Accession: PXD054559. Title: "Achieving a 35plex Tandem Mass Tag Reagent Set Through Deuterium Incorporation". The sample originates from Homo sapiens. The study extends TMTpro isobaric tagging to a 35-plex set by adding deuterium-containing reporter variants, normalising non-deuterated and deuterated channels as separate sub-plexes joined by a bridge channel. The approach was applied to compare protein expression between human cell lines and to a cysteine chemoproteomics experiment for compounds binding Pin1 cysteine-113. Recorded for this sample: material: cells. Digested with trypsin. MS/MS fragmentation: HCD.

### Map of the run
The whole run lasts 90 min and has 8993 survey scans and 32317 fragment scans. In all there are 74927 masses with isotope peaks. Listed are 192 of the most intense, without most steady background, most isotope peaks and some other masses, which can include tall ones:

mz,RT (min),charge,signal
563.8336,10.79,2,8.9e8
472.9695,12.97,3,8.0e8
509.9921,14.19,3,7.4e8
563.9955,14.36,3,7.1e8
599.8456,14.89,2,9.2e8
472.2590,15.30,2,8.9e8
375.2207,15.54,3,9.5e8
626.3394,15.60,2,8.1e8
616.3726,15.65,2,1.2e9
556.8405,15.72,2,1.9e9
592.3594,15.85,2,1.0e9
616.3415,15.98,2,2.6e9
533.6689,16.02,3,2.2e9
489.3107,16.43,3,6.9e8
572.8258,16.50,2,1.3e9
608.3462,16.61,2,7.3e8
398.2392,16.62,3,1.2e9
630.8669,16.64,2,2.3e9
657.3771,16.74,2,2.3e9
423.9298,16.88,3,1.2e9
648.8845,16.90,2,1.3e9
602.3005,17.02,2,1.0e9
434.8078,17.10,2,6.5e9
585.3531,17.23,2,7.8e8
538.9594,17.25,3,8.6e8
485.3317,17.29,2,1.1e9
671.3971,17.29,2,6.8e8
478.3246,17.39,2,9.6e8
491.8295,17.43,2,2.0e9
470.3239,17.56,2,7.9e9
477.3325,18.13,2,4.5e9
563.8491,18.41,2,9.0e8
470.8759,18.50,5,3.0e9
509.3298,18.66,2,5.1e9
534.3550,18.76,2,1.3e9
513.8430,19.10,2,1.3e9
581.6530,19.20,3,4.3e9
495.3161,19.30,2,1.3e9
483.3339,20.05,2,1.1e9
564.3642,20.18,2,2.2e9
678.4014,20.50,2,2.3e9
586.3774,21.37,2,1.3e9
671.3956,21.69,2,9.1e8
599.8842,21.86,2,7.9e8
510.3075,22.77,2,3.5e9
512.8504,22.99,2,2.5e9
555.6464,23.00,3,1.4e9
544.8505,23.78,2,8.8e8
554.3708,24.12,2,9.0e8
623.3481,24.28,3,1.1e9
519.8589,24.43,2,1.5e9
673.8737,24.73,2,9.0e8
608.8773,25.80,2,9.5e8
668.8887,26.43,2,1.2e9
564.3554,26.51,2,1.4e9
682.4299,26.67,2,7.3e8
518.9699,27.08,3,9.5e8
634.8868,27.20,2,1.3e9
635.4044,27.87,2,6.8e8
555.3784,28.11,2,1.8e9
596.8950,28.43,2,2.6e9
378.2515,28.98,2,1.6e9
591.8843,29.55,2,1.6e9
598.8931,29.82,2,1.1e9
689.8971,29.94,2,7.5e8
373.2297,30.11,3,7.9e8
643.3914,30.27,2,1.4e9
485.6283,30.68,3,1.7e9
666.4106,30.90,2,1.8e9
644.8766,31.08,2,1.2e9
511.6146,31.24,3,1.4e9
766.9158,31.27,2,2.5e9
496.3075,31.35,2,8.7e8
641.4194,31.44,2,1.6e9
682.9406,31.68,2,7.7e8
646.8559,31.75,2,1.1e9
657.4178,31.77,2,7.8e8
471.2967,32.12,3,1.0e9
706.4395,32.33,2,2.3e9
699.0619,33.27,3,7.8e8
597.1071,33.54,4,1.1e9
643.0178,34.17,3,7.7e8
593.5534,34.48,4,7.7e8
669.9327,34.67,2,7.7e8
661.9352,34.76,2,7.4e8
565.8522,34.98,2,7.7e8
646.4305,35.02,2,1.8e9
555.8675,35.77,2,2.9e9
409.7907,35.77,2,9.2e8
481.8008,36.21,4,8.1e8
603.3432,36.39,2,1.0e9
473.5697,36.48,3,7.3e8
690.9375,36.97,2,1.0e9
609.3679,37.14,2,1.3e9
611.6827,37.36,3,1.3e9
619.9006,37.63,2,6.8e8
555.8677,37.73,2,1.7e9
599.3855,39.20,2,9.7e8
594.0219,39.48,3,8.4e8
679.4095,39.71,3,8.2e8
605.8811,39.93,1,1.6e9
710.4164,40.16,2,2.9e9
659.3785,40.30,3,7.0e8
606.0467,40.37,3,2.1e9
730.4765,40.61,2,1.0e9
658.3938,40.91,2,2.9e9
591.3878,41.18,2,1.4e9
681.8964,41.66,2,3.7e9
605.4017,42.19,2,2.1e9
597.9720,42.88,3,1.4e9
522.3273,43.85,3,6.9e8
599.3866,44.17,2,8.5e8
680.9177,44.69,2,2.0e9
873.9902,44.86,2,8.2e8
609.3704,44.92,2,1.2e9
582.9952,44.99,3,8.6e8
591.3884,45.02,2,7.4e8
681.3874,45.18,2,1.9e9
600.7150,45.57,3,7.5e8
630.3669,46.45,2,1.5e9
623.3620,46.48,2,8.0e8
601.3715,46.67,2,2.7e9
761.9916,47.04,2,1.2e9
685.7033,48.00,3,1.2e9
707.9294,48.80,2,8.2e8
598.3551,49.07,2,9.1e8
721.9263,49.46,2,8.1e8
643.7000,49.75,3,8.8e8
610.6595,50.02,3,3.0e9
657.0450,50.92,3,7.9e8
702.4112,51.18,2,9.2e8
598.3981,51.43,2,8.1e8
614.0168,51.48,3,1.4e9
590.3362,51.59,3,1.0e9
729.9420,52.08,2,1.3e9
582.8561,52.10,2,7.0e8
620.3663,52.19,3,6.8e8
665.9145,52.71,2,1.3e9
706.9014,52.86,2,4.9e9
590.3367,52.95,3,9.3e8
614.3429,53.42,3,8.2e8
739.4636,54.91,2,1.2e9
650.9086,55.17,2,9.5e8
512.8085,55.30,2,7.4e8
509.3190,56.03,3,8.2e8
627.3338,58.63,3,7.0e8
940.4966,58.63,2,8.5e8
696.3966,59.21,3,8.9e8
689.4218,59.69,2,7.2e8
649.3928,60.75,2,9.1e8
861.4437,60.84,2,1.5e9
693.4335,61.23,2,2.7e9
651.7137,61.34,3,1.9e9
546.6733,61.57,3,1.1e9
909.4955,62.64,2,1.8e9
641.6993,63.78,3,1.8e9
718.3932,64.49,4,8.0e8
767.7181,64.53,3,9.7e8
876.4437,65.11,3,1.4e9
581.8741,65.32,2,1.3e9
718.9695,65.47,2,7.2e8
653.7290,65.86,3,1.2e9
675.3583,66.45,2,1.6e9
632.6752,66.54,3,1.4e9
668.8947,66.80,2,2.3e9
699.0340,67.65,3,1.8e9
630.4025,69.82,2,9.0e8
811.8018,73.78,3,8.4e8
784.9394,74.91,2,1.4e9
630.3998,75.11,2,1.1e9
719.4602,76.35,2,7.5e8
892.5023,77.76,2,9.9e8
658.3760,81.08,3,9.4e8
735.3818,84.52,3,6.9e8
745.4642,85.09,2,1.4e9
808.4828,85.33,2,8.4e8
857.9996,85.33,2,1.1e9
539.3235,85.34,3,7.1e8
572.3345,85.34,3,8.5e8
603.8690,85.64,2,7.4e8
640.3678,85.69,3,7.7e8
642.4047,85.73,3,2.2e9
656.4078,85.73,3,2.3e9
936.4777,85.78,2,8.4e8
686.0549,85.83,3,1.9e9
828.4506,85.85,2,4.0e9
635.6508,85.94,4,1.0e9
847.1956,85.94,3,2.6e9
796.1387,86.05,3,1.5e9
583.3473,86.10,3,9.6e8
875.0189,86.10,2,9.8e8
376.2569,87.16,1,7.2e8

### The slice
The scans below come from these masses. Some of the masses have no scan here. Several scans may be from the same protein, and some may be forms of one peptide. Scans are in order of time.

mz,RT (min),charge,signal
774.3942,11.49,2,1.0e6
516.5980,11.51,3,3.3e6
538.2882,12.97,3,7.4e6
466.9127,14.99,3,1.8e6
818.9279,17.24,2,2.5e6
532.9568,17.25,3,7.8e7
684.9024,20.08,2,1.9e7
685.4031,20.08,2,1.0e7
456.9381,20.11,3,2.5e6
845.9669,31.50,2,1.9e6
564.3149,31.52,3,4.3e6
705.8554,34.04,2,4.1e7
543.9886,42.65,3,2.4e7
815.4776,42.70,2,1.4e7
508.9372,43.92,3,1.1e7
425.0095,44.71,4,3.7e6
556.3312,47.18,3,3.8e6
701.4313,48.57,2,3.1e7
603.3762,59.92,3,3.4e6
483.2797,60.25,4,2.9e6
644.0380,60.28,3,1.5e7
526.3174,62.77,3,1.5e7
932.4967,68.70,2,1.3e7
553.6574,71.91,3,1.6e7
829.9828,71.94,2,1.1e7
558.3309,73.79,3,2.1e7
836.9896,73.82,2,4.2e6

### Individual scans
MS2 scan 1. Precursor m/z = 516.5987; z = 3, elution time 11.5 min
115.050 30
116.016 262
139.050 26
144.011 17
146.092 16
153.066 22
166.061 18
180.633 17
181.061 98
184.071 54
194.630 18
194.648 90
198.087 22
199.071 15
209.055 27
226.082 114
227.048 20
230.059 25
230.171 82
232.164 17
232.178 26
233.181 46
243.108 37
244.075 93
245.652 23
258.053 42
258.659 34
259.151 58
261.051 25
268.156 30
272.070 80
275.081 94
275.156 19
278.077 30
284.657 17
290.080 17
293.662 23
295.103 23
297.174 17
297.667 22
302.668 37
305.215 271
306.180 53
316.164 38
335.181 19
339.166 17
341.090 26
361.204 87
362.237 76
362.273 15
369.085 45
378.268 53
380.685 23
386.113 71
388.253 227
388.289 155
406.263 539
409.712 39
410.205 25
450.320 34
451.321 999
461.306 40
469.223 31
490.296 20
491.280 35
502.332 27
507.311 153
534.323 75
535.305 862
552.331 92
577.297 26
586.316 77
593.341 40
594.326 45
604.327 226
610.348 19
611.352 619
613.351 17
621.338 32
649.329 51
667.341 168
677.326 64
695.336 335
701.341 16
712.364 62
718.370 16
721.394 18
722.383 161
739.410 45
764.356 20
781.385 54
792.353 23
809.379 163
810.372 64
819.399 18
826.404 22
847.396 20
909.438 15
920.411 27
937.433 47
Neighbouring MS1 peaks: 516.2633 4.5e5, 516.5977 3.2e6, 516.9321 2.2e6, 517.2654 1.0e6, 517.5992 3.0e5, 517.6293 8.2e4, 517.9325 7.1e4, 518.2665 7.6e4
First choice: [+304.2071]-TEC[+57.0215]NQC[+57.0215]K[+304.2071]
How sure: very strong
Peak labels: 451.321 y1 | 611.352 y2 | 306.180 y2^2 | 739.410 y3 | 406.263 b1 | 535.305 b2 | 695.336 b3 | 809.379 b4 | 937.433 b5 | 593.341 y2-H2O | 594.326 y2-NH3 | 297.667 y2-NH3^2 | 721.394 y3-H2O | 722.383 y3-NH3 | 677.326 b3-H2O | 792.353 b4-NH3 | 920.411 b5-NH3 | 378.268 a1 | 507.311 a2 | 667.341 a3 | 781.385 a4 | 909.438 a5 | 243.108 NQ internal | 272.070 EC[+57.0215]-H2O internal | 275.081 C[+57.0215]N internal | 290.080 EC[+57.0215] internal | 305.215 tag ion

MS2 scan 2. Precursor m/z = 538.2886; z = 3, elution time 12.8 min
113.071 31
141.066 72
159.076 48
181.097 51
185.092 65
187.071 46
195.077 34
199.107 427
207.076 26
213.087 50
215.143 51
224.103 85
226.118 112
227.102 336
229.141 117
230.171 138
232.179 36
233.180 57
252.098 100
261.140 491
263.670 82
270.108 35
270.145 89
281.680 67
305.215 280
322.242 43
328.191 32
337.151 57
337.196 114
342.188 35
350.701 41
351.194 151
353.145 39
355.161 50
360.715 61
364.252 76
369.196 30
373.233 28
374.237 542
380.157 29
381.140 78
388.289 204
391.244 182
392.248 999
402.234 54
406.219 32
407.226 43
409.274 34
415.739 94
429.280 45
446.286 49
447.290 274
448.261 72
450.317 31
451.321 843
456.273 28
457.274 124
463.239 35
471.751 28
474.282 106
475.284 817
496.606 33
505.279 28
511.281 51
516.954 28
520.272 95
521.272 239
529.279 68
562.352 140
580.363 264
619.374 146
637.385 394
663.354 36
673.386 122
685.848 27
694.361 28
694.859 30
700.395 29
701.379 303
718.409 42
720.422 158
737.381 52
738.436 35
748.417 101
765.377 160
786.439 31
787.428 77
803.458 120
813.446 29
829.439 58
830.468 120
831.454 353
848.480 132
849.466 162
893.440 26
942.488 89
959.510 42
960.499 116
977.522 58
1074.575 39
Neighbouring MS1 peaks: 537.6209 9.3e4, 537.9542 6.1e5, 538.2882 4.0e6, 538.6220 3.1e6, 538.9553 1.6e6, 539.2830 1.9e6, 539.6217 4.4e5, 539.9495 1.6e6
First choice: unassigned

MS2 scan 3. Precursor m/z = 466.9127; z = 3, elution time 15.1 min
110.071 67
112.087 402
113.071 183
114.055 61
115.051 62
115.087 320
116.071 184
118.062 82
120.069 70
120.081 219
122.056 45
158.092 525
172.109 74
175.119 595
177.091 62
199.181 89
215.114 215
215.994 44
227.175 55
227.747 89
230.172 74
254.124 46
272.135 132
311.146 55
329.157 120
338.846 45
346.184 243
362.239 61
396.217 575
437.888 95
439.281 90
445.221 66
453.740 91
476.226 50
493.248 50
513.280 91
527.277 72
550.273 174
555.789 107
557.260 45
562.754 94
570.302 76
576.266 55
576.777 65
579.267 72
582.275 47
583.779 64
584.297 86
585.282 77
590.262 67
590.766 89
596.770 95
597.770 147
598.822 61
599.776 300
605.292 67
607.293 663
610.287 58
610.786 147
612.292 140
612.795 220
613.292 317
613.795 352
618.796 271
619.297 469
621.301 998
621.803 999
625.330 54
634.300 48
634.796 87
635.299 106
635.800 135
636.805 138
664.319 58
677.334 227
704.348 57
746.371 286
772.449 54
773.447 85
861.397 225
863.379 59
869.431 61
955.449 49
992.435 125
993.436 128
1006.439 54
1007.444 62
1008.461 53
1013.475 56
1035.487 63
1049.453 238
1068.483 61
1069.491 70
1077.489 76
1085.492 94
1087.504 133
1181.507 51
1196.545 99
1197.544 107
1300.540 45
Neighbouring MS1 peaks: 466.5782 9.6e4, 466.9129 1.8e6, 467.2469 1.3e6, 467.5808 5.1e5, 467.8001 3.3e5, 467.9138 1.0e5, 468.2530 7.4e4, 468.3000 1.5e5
First choice: [+304.2071]-GMDR[+28.0313]GGFGGGR
How sure: moderate
Peak labels: 175.119 y1 | 346.184 y4 | 493.248 y5 | 550.273 y6 | 607.293 y7 | 396.217 y8^2 | 362.239 b1 | 453.740 b6^2 | 527.277 b7^2 | 555.789 b8^2 | 584.297 b9^2 | 158.092 y1-NH3 | 215.114 y2-NH3 | 272.135 y3-NH3 | 329.157 y4-NH3 | 476.226 y5-NH3 | 590.262 y7-NH3 | 445.221 y9-NH3^2 | 112.087 immonium R-NH3 | 120.081 immonium F

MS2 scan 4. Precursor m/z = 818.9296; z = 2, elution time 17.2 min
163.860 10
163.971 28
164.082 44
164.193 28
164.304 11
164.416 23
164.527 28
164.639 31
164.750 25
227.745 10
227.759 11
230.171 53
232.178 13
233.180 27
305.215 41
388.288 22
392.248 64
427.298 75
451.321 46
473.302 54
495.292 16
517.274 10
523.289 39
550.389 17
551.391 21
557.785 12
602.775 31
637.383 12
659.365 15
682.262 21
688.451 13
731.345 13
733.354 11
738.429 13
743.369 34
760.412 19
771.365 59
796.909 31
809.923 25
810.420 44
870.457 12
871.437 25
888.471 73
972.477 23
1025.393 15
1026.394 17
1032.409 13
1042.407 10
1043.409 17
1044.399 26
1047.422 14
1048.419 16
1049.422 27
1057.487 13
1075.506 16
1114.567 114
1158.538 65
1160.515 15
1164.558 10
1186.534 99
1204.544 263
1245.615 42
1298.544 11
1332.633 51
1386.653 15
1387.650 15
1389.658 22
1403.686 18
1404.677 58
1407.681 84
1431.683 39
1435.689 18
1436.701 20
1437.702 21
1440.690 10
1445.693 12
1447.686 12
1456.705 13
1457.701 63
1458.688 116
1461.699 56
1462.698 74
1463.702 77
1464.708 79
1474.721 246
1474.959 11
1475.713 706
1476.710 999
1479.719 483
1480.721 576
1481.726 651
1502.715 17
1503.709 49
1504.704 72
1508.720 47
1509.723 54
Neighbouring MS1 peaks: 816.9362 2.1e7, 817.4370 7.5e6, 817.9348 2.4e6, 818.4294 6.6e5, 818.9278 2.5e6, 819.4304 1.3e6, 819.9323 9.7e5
First choice: [+304.2071]-SMPEQTGEK[+304.2071] with a sodium ion in place of a proton (+21.982 Da) (unlocalised)
How sure: weak
Peak labels: 451.321 y1 | 637.383 y3 | 738.429 y4 | 1114.567 y7 | 557.785 y7^2 | 1245.615 y8 | 392.248 b1 | 523.289 b2 | 771.365 b4 | 1057.487 b7 | 1186.534 b8 | 495.292 a2 | 743.369 a4 | 1158.538 a8 | 809.923 precursor-H2O^2 | 810.420 precursor-NH3^2 | 305.215 tag ion

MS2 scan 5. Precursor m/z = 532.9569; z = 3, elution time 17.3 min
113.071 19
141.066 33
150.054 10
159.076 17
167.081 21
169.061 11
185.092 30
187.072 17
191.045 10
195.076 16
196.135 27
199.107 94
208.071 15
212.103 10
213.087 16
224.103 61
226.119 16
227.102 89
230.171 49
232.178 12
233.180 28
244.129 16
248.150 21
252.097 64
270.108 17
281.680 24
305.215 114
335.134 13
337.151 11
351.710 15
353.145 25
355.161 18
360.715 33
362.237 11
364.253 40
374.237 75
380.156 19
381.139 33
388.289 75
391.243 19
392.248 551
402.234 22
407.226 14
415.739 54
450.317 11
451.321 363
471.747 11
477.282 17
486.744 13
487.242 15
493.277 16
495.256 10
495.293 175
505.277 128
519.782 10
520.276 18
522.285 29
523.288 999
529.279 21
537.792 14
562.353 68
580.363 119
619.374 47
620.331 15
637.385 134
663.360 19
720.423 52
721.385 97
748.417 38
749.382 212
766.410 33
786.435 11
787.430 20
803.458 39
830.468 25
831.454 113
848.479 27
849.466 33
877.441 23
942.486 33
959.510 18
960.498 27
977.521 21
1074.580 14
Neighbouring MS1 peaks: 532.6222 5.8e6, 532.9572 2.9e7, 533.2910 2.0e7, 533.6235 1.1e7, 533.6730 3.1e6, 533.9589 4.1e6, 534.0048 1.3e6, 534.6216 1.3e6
First choice: no confident match

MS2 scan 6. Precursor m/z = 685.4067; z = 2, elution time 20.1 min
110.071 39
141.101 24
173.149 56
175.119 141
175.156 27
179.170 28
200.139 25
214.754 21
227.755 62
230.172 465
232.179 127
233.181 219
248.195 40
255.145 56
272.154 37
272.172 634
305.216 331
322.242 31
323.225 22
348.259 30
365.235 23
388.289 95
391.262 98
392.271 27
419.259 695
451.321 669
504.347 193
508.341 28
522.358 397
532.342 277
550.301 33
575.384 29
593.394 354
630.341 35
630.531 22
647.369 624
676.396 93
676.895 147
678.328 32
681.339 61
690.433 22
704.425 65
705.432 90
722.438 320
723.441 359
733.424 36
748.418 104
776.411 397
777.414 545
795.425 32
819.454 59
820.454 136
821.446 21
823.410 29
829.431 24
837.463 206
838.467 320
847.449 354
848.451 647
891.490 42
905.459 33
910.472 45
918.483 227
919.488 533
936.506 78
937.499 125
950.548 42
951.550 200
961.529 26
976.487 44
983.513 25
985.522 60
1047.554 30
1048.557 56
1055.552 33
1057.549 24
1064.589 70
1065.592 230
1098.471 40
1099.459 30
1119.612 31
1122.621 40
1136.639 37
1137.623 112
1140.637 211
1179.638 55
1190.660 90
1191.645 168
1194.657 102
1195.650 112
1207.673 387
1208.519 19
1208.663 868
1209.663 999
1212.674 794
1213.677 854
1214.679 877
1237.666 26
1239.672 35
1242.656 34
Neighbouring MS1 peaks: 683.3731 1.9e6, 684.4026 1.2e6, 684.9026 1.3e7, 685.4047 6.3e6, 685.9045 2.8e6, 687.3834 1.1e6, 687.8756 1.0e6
First choice: [+304.2071]-NIDEAAK[+304.2071] picked at isotope +1
How sure: very strong
Peak labels: 451.321 y1 | 522.358 y2 | 593.394 y3 | 722.438 y4 | 837.463 y5 | 950.548 y6 | 419.259 b1 | 532.342 b2 | 647.369 b3 | 776.411 b4 | 847.449 b5 | 918.483 b6 | 575.384 y3-H2O | 704.425 y4-H2O | 819.454 y5-H2O | 630.341 b3-NH3 | 829.431 b5-H2O | 391.262 a1 | 504.347 a2 | 748.418 a4 | 676.396 precursor-NH3^2 | 305.216 tag ion | 676.895 precursor-NH3^2 M+1 | 705.432 y4-H2O M+1 | 723.441 y4 M+1 | 777.414 b4 M+1 | 820.454 y5-H2O M+1 | 838.467 y5 M+1 | 848.451 b5 M+1 | 919.488 b6 M+1 | 951.550 y6 M+1

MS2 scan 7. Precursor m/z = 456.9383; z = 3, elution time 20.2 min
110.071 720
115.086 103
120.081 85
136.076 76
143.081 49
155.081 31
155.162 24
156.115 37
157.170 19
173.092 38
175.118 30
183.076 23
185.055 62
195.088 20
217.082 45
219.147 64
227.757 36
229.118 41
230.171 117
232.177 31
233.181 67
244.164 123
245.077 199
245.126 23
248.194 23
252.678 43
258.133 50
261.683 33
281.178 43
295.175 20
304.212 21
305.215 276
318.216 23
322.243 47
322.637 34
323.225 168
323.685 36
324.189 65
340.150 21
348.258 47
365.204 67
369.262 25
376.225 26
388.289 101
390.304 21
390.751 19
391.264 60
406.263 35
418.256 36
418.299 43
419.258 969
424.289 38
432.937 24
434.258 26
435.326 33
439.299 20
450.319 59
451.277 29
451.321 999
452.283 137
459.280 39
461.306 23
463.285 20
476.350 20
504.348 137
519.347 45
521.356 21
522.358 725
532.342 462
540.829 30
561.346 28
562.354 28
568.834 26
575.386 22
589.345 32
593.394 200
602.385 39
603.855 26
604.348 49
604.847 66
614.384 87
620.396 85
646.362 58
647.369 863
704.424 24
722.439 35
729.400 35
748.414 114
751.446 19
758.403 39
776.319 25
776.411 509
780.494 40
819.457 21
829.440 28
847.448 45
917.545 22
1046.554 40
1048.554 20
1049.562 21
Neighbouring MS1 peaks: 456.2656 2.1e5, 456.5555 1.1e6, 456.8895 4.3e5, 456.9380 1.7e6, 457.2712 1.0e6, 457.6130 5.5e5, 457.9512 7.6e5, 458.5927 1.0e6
First choice: [+304.2071]-NIDEAAK[+304.2071]
How sure: very strong
Peak labels: 451.321 y1 | 522.358 y2 | 261.683 y2^2 | 593.394 y3 | 722.439 y4 | 419.258 b1 | 532.342 b2 | 647.369 b3 | 776.411 b4 | 847.448 b5 | 575.386 y3-H2O | 704.424 y4-H2O | 819.457 y5-H2O | 758.403 b4-H2O | 829.440 b5-H2O | 391.264 a1 | 504.348 a2 | 748.414 a4 | 115.086 AA-CO internal | 143.081 AA internal | 217.082 DE-CO internal | 229.118 ID internal | 245.077 DE internal | 305.215 tag ion

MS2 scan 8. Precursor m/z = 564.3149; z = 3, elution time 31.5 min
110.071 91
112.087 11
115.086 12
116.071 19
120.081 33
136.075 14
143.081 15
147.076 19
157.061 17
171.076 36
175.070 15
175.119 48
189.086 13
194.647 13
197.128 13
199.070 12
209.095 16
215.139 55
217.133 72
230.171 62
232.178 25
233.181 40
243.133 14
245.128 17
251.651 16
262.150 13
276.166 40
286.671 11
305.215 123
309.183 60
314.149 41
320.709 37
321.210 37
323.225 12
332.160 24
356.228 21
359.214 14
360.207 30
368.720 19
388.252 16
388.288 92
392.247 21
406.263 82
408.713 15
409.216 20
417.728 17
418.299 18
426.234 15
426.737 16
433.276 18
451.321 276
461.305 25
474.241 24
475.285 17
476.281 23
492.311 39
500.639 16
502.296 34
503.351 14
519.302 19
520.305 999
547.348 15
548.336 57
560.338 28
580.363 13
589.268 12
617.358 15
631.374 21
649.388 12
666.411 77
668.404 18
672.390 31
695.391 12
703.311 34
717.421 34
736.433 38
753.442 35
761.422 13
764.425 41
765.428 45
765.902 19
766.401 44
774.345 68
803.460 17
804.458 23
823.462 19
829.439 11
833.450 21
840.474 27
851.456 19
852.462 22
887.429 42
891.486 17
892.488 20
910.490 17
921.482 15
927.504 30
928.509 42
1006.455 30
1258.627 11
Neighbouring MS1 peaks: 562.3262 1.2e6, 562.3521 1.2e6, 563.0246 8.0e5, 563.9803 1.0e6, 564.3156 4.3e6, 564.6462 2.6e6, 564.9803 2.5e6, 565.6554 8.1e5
First choice: [+304.2071]-TNPFSSSTNK[+304.2071]
How sure: very strong
Peak labels: 451.321 y1 | 666.411 y3 | 753.442 y4 | 840.474 y5 | 927.504 y6 | 406.263 b1 | 520.305 b2 | 617.358 b3 | 764.425 b4 | 851.456 b5 | 548.336 y2-NH3 | 649.388 y3-NH3 | 502.296 b2-H2O | 833.450 b5-H2O | 492.311 a2 | 736.433 a4 | 823.462 a5 | 147.076 SS-CO internal | 157.061 SS-H2O internal | 171.076 ST-H2O internal | 175.070 SS internal | 189.086 ST internal | 217.133 PF-CO internal | 245.128 PF internal | 314.149 PFS-H2O internal | 332.160 PFS internal | 120.081 immonium F | 305.215 tag ion

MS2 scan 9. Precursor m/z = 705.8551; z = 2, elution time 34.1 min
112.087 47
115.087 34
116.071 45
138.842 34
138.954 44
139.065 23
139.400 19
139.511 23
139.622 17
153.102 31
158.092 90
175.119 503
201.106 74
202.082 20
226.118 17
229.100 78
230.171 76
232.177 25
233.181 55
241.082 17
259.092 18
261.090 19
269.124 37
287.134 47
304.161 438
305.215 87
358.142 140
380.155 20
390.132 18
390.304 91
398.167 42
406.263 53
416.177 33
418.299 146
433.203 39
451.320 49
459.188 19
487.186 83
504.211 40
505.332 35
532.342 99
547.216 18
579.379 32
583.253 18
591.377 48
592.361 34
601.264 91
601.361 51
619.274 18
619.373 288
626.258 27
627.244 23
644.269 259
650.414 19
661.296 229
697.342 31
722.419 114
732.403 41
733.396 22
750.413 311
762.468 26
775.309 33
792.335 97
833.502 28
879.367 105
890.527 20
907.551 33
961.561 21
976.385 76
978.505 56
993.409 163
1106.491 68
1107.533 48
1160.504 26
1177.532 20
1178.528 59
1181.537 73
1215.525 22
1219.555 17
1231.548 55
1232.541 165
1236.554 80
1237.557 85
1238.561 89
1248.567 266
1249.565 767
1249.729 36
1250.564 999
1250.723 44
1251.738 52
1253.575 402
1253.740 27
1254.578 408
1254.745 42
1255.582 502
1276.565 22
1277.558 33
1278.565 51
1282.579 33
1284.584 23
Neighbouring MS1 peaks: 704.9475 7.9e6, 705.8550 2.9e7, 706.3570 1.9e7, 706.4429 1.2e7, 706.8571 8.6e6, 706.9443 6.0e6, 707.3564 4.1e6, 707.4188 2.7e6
First choice: [+304.2071]-LNSMPMEER
How sure: very strong
Peak labels: 175.119 y1 | 304.161 y2 | 433.203 y3 | 661.296 y5 | 792.335 y6 | 879.367 y7 | 993.409 y8 | 418.299 b1 | 532.342 b2 | 619.373 b3 | 750.413 b4 | 978.505 b6 | 158.092 y1-NH3 | 287.134 y2-NH3 | 416.177 y3-NH3 | 547.216 y4-NH3 | 644.269 y5-NH3 | 775.309 y6-NH3 | 976.385 y8-NH3 | 601.361 b3-H2O | 732.403 b4-H2O | 1219.555 b8-NH3 | 390.304 a1 | 591.377 a3 | 722.419 a4 | 697.342 precursor-NH3^2 | 358.142 PME internal | 390.132 MEE internal | 487.186 PMEE internal | 112.087 immonium R-NH3 | 305.215 tag ion

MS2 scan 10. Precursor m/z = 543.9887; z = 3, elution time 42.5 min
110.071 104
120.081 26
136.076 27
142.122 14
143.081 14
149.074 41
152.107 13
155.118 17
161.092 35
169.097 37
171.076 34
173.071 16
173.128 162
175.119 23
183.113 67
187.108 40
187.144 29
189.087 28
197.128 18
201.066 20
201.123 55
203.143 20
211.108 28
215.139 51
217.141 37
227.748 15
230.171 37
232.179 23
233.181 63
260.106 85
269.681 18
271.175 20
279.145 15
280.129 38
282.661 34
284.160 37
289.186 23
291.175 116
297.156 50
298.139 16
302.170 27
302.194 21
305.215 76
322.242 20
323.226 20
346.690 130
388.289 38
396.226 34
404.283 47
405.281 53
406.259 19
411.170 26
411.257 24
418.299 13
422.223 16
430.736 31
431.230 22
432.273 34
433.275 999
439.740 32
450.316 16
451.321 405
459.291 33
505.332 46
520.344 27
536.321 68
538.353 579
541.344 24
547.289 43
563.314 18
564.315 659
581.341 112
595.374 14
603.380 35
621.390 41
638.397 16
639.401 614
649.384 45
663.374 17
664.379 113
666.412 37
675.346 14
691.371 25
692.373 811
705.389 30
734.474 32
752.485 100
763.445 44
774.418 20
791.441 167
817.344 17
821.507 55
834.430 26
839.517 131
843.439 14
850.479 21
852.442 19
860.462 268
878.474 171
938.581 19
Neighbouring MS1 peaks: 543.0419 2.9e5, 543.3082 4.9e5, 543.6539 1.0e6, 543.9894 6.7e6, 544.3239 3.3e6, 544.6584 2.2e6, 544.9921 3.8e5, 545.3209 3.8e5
First choice: [+304.2071]-QMQVSLTSK[+304.2071]
How sure: very strong
Peak labels: 451.321 y1 | 538.353 y2 | 269.681 y2^2 | 639.401 y3 | 752.485 y4 | 839.517 y5 | 938.581 y6 | 433.275 b1 | 564.315 b2 | 692.373 b3 | 791.441 b4 | 878.474 b5 | 520.344 y2-H2O | 621.390 y3-H2O | 734.474 y4-H2O | 821.507 y5-H2O | 411.257 y5-H2O^2 | 547.289 b2-NH3 | 675.346 b3-NH3 | 774.418 b4-NH3 | 860.462 b5-H2O | 405.281 a1 | 536.321 a2 | 664.379 a3 | 763.445 a4 | 850.479 a5 | 161.092 TS-CO internal | 169.097 VS-H2O internal | 171.076 TS-H2O internal | 173.128 SL-CO internal | 183.113 SL-H2O internal | 187.108 VS internal | 187.144 LT-CO internal | 189.087 TS internal | 197.128 LT-H2O internal | 201.123 SL internal | 215.139 LT internal | 260.106 MQ internal | 284.160 SLT-H2O internal | 302.170 SLT internal | 305.215 tag ion

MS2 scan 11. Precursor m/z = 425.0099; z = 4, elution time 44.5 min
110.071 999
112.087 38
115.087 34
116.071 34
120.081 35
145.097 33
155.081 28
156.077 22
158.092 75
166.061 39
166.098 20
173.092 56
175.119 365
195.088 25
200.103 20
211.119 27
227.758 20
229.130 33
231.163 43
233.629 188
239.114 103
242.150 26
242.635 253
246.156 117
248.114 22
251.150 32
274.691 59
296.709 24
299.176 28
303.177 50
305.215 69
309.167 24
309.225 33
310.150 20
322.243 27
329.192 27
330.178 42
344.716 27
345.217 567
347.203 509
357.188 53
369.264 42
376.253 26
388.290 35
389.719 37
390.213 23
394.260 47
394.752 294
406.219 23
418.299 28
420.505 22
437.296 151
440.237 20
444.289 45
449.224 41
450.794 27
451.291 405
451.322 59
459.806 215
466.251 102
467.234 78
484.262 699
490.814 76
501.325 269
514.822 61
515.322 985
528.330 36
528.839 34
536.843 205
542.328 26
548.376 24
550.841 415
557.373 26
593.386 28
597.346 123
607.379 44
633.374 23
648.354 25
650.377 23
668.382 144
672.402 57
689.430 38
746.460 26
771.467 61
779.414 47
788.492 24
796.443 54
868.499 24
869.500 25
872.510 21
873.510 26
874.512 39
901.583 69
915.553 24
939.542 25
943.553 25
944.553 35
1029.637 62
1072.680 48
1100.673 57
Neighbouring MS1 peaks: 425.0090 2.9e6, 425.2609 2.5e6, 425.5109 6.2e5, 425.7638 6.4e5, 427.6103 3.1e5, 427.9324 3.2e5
First choice: [+304.2071]-RLDVLQAIHTAR
How sure: very strong
Peak labels: 175.119 y1 | 246.156 y2 | 347.203 y3 | 484.262 y4 | 242.635 y4^2 | 597.346 y5 | 299.176 y5^2 | 668.382 y6 | 796.443 y7 | 231.163 b1^2 | 689.430 b3 | 345.217 b3^2 | 788.492 b4 | 394.752 b4^2 | 901.583 b5 | 451.291 b5^2 | 1029.637 b6 | 515.322 b6^2 | 1100.673 b7 | 550.841 b7^2 | 607.379 b8^2 | 158.092 y1-NH3 | 229.130 y2-NH3 | 329.192 y3-H2O | 330.178 y3-NH3 | 466.251 y4-H2O | 467.234 y4-NH3 | 233.629 y4-H2O^2 | 650.377 y6-H2O | 779.414 y7-NH3 | 389.719 y7-H2O^2 | 390.213 y7-NH3^2 | 557.373 b2-NH3 | 672.402 b3-NH3 | 771.467 b4-NH3 | 542.328 b7-NH3^2 | 1072.680 a7 | 420.505 precursor-H2O^4 | 145.097 TA-CO internal | 155.081 TA-H2O internal | 173.092 TA internal | 200.103 QA internal | 211.119 HT-CO internal | 239.114 HT internal | 242.150 LQ internal | 251.150 IH internal | 310.150 HTA internal | 110.071 immonium H | 112.087 immonium R-NH3 | 305.215 tag ion

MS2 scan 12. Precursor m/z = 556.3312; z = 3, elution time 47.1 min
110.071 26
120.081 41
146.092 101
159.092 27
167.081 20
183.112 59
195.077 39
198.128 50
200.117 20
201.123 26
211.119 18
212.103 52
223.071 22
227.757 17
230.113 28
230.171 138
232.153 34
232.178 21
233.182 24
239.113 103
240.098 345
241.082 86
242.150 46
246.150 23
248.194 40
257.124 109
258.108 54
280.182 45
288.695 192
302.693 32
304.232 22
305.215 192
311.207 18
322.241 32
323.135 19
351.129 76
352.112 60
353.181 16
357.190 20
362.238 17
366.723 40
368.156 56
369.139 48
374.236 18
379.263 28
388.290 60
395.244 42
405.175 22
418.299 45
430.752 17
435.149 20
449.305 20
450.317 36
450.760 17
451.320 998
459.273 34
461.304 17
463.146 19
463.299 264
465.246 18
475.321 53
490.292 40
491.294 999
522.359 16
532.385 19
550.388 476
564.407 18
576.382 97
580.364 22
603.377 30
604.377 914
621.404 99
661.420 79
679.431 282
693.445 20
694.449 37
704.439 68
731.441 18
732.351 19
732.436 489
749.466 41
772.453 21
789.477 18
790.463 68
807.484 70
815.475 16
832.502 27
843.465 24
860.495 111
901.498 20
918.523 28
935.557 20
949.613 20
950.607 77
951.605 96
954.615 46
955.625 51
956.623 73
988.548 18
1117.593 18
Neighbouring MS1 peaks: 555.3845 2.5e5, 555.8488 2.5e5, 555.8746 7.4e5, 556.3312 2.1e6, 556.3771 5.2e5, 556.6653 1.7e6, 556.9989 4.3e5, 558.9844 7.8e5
First choice: [+304.2071]-WLQQQEVK[+304.2071]
How sure: very strong
Peak labels: 451.320 y1 | 550.388 y2 | 679.431 y3 | 807.484 y4 | 491.294 b1 | 604.377 b2 | 732.436 b3 | 860.495 b4 | 988.548 b5 | 1117.593 b6 | 661.420 y3-H2O | 789.477 y4-H2O | 790.463 y4-NH3 | 395.244 y4-H2O^2 | 918.523 y5-NH3 | 459.273 y5-H2O^2 | 843.465 b4-NH3 | 463.299 a1 | 576.382 a2 | 704.439 a3 | 832.502 a4 | 230.113 QE-CO internal | 240.098 QE-H2O internal | 242.150 LQ internal | 257.124 QQ internal | 258.108 QE internal | 159.092 immonium W | 305.215 tag ion

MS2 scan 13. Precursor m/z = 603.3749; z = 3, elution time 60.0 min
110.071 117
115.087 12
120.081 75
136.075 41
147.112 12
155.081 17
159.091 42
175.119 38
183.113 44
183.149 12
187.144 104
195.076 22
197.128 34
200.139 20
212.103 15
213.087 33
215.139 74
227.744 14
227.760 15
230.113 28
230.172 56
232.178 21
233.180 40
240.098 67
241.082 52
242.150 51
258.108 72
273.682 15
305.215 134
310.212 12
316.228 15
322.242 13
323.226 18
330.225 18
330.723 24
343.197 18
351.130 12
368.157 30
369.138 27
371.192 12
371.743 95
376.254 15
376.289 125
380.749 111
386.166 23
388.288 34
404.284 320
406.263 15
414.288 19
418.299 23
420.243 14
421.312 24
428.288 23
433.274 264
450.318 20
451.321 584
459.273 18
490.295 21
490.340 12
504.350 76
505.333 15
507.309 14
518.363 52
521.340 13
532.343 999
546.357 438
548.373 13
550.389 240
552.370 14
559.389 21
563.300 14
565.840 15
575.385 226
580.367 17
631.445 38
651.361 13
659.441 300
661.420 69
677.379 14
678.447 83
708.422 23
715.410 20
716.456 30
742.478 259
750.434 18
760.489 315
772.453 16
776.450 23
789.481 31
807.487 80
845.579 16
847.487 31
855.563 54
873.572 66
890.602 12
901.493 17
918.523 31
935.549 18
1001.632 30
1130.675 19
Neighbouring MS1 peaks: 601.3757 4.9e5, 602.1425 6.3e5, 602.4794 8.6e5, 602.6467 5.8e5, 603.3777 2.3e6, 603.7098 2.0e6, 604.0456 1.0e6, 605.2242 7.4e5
First choice: [+304.2071]-QLITLQEQVK[+304.2071]
How sure: very strong
Peak labels: 451.321 y1 | 550.389 y2 | 678.447 y3 | 807.487 y4 | 935.549 y5 | 433.274 b1 | 546.357 b2 | 659.441 b3 | 760.489 b4 | 873.572 b5 | 1001.632 b6 | 1130.675 b7 | 661.420 y3-NH3 | 789.481 y4-H2O | 918.523 y5-NH3 | 459.273 y5-H2O^2 | 742.478 b4-H2O | 855.563 b5-H2O | 518.363 a2 | 631.445 a3 | 845.579 a5 | 187.144 IT-CO internal | 197.128 IT-H2O internal | 215.139 IT internal | 230.113 QE-CO internal | 240.098 QE-H2O internal | 242.150 LQ internal | 258.108 QE internal | 343.197 TLQ internal | 368.157 QEQ-H2O internal | 371.192 LQE internal | 386.166 QEQ internal | 305.215 tag ion

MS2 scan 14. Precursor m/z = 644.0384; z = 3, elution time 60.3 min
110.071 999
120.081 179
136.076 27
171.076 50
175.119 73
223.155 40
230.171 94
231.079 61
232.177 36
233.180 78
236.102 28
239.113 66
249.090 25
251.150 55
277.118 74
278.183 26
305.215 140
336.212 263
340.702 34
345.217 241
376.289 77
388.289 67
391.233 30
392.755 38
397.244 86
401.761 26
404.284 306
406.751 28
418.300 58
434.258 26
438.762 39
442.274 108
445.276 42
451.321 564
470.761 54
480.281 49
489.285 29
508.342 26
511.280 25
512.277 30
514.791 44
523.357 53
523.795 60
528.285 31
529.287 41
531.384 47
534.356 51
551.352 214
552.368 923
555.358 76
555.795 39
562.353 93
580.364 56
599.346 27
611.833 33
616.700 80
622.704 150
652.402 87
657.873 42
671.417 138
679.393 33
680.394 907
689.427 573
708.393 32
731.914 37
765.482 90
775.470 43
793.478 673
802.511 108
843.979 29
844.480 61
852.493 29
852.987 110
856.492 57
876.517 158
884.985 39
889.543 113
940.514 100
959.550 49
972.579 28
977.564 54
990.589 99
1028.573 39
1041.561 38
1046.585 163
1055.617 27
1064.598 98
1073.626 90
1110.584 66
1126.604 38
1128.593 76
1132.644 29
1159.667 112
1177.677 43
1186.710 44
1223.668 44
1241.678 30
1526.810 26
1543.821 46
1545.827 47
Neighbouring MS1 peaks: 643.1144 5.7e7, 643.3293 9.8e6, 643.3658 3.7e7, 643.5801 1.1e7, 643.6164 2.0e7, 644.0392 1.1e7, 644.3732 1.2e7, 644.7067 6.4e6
First choice: [+304.2071]-VFELM[+15.9949]TSLHTK[+304.2071]
How sure: very strong
Peak labels: 451.321 y1 | 552.368 y2 | 689.427 y3 | 345.217 y3^2 | 802.511 y4 | 401.761 y4^2 | 889.543 y5 | 445.276 y5^2 | 990.589 y6 | 1526.810 y10 | 404.284 b1 | 551.352 b2 | 680.394 b3 | 793.478 b4 | 940.514 b5 | 1041.561 b6 | 1128.593 b7 | 1241.678 b8 | 534.356 y2-H2O | 671.417 y3-H2O | 336.212 y3-H2O^2 | 392.755 y4-H2O^2 | 972.579 y6-H2O | 1073.626 y7-CH4SO | 1186.710 y8-CH4SO | 775.470 b4-H2O | 876.517 b5-CH4SO | 977.564 b6-CH4SO | 1064.598 b7-CH4SO | 1110.584 b7-H2O | 1177.677 b8-CH4SO | 1223.668 b8-H2O | 376.289 a1 | 523.357 a2 | 652.402 a3 | 765.482 a4 | 622.704 precursor-CH4SO^3 | 223.155 LH-CO internal | 231.079 M[+15.9949]T-H2O internal | 239.113 HT internal | 249.090 M[+15.9949]T internal | 251.150 LH internal | 277.118 FE internal | 110.071 immonium H | 120.081 immonium F | 305.215 tag ion

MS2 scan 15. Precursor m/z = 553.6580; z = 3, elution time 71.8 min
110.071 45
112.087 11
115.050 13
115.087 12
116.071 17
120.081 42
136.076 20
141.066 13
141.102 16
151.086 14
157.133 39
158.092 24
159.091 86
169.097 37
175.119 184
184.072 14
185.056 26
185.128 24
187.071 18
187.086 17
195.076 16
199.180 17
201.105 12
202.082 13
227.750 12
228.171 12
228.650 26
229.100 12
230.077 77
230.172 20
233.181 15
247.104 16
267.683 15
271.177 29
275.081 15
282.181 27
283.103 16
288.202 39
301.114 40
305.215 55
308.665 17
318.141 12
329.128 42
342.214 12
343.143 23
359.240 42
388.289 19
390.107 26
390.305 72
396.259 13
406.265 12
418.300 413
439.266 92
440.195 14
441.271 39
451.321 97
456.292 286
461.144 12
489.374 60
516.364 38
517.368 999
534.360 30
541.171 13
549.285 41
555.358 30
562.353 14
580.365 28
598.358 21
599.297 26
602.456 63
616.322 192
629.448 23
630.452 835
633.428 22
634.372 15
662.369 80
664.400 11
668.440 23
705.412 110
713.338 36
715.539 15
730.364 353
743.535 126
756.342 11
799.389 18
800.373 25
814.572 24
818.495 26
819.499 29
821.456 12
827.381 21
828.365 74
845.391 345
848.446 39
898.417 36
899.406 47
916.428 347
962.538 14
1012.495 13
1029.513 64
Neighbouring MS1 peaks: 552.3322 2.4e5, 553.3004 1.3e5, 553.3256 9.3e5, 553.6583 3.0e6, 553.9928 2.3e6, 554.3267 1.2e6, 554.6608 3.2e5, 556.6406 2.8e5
First choice: [+304.2071]-LVILAN[+0.9840]NC[+57.0215]PALR
How sure: very strong
Peak labels: 175.119 y1 | 288.202 y2 | 359.240 y3 | 456.292 y4 | 228.650 y4^2 | 616.322 y5 | 308.665 y5^2 | 730.364 y6 | 845.391 y7 | 916.428 y8 | 1029.513 y9 | 418.300 b1 | 517.368 b2 | 630.452 b3 | 743.535 b4 | 814.572 b5 | 158.092 y1-NH3 | 271.177 y2-NH3 | 342.214 y3-NH3 | 439.266 y4-NH3 | 599.297 y5-NH3 | 713.338 y6-NH3 | 828.365 y7-NH3 | 899.406 y8-NH3 | 1012.495 y9-NH3 | 390.305 a1 | 489.374 a2 | 602.456 a3 | 715.539 a4 | 141.102 PA-CO internal | 157.133 LA-CO internal | 169.097 PA internal | 185.128 LA internal | 187.071 AN[+0.9840] internal | 202.082 N[+0.9840]N-CO internal | 230.077 N[+0.9840]N internal | 275.081 NC[+57.0215] internal | 282.181 PAL internal | 301.114 AN[+0.9840]N internal | 329.128 C[+57.0215]PA internal | 390.107 N[+0.9840]NC[+57.0215] internal | 461.144 AN[+0.9840]NC[+57.0215] internal | 112.087 immonium R-NH3 | 305.215 tag ion

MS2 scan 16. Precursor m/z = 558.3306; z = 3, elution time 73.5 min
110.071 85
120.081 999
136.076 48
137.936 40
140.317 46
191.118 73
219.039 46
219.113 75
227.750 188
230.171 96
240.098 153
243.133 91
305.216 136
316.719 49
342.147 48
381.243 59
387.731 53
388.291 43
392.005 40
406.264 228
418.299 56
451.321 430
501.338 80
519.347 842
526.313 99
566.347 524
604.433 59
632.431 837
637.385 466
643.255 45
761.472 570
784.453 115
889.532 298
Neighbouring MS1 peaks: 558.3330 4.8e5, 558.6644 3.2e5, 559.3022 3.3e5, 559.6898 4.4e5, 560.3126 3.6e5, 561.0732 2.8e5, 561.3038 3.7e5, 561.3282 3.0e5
First choice: [+304.2071]-TLLEQFADK[+304.2071]
How sure: very strong
Peak labels: 451.321 y1 | 566.347 y2 | 637.385 y3 | 784.453 y4 | 406.264 b1 | 519.347 b2 | 632.431 b3 | 761.472 b4 | 889.532 b5 | 501.338 b2-H2O | 604.433 a3 | 191.118 FA-CO internal | 219.113 FA internal | 243.133 LE internal | 120.081 immonium F | 305.216 tag ion

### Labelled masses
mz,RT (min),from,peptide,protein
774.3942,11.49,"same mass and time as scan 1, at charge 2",[+304.2071]-TEC[+57.0215]NQC[+57.0215]K[+304.2071],EWSR1
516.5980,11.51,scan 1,[+304.2071]-TEC[+57.0215]NQC[+57.0215]K[+304.2071],EWSR1
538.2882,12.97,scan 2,unknown,-
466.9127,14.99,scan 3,[+304.2071]-GMDR[+28.0313]GGFGGGR (uncertain),"EWSR1, if the peptide is right"
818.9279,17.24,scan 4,"[+304.2071]-SMPEQTGEK[+304.2071] and a sodium ion in place of a proton (+21.982 Da), position not fixed by the fragments (only a guess)","RPL30, if the peptide is right"
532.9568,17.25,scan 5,unknown,-
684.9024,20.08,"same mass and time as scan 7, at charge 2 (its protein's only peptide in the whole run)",[+304.2071]-NIDEAAK[+304.2071],NMT2 (rests on one peptide)
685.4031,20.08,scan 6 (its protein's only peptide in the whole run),[+304.2071]-NIDEAAK[+304.2071] picked at isotope +1,NMT2 (rests on one peptide)
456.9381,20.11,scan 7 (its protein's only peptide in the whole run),[+304.2071]-NIDEAAK[+304.2071],NMT2 (rests on one peptide)
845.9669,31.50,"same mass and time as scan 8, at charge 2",[+304.2071]-TNPFSSSTNK[+304.2071],SDAD1
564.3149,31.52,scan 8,[+304.2071]-TNPFSSSTNK[+304.2071],SDAD1
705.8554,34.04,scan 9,[+304.2071]-LNSMPMEER,SDAD1
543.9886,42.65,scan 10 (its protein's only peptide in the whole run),[+304.2071]-QMQVSLTSK[+304.2071],F2RL1 (rests on one peptide)
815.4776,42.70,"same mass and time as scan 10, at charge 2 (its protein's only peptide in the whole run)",[+304.2071]-QMQVSLTSK[+304.2071],F2RL1 (rests on one peptide)
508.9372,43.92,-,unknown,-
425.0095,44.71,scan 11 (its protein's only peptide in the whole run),[+304.2071]-RLDVLQAIHTAR,PEX26 (rests on one peptide)
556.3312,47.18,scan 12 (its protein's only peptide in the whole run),[+304.2071]-WLQQQEVK[+304.2071],PCSK6 (rests on one peptide)
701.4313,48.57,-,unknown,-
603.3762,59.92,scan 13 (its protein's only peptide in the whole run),[+304.2071]-QLITLQEQVK[+304.2071],PIK3AP1 (rests on one peptide)
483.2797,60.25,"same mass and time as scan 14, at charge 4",[+304.2071]-VFELM[+15.9949]TSLHTK[+304.2071],PSME1
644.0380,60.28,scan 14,[+304.2071]-VFELM[+15.9949]TSLHTK[+304.2071],PSME1
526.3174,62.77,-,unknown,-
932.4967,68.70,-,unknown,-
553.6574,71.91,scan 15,[+304.2071]-LVILAN[+0.9840]NC[+57.0215]PALR,RPL30
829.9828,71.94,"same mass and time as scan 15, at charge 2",[+304.2071]-LVILAN[+0.9840]NC[+57.0215]PALR,RPL30
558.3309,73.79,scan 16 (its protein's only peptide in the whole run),[+304.2071]-TLLEQFADK[+304.2071],USP28 (rests on one peptide)
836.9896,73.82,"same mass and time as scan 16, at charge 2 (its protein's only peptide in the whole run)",[+304.2071]-TLLEQFADK[+304.2071],USP28 (rests on one peptide)

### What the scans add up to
- Scans 8 and 9: 2 peptides of Protein SDA1 homolog (SDAD1, Q9NVU7). These scans cover residues 530-538 and 634-643 of its 687 residues.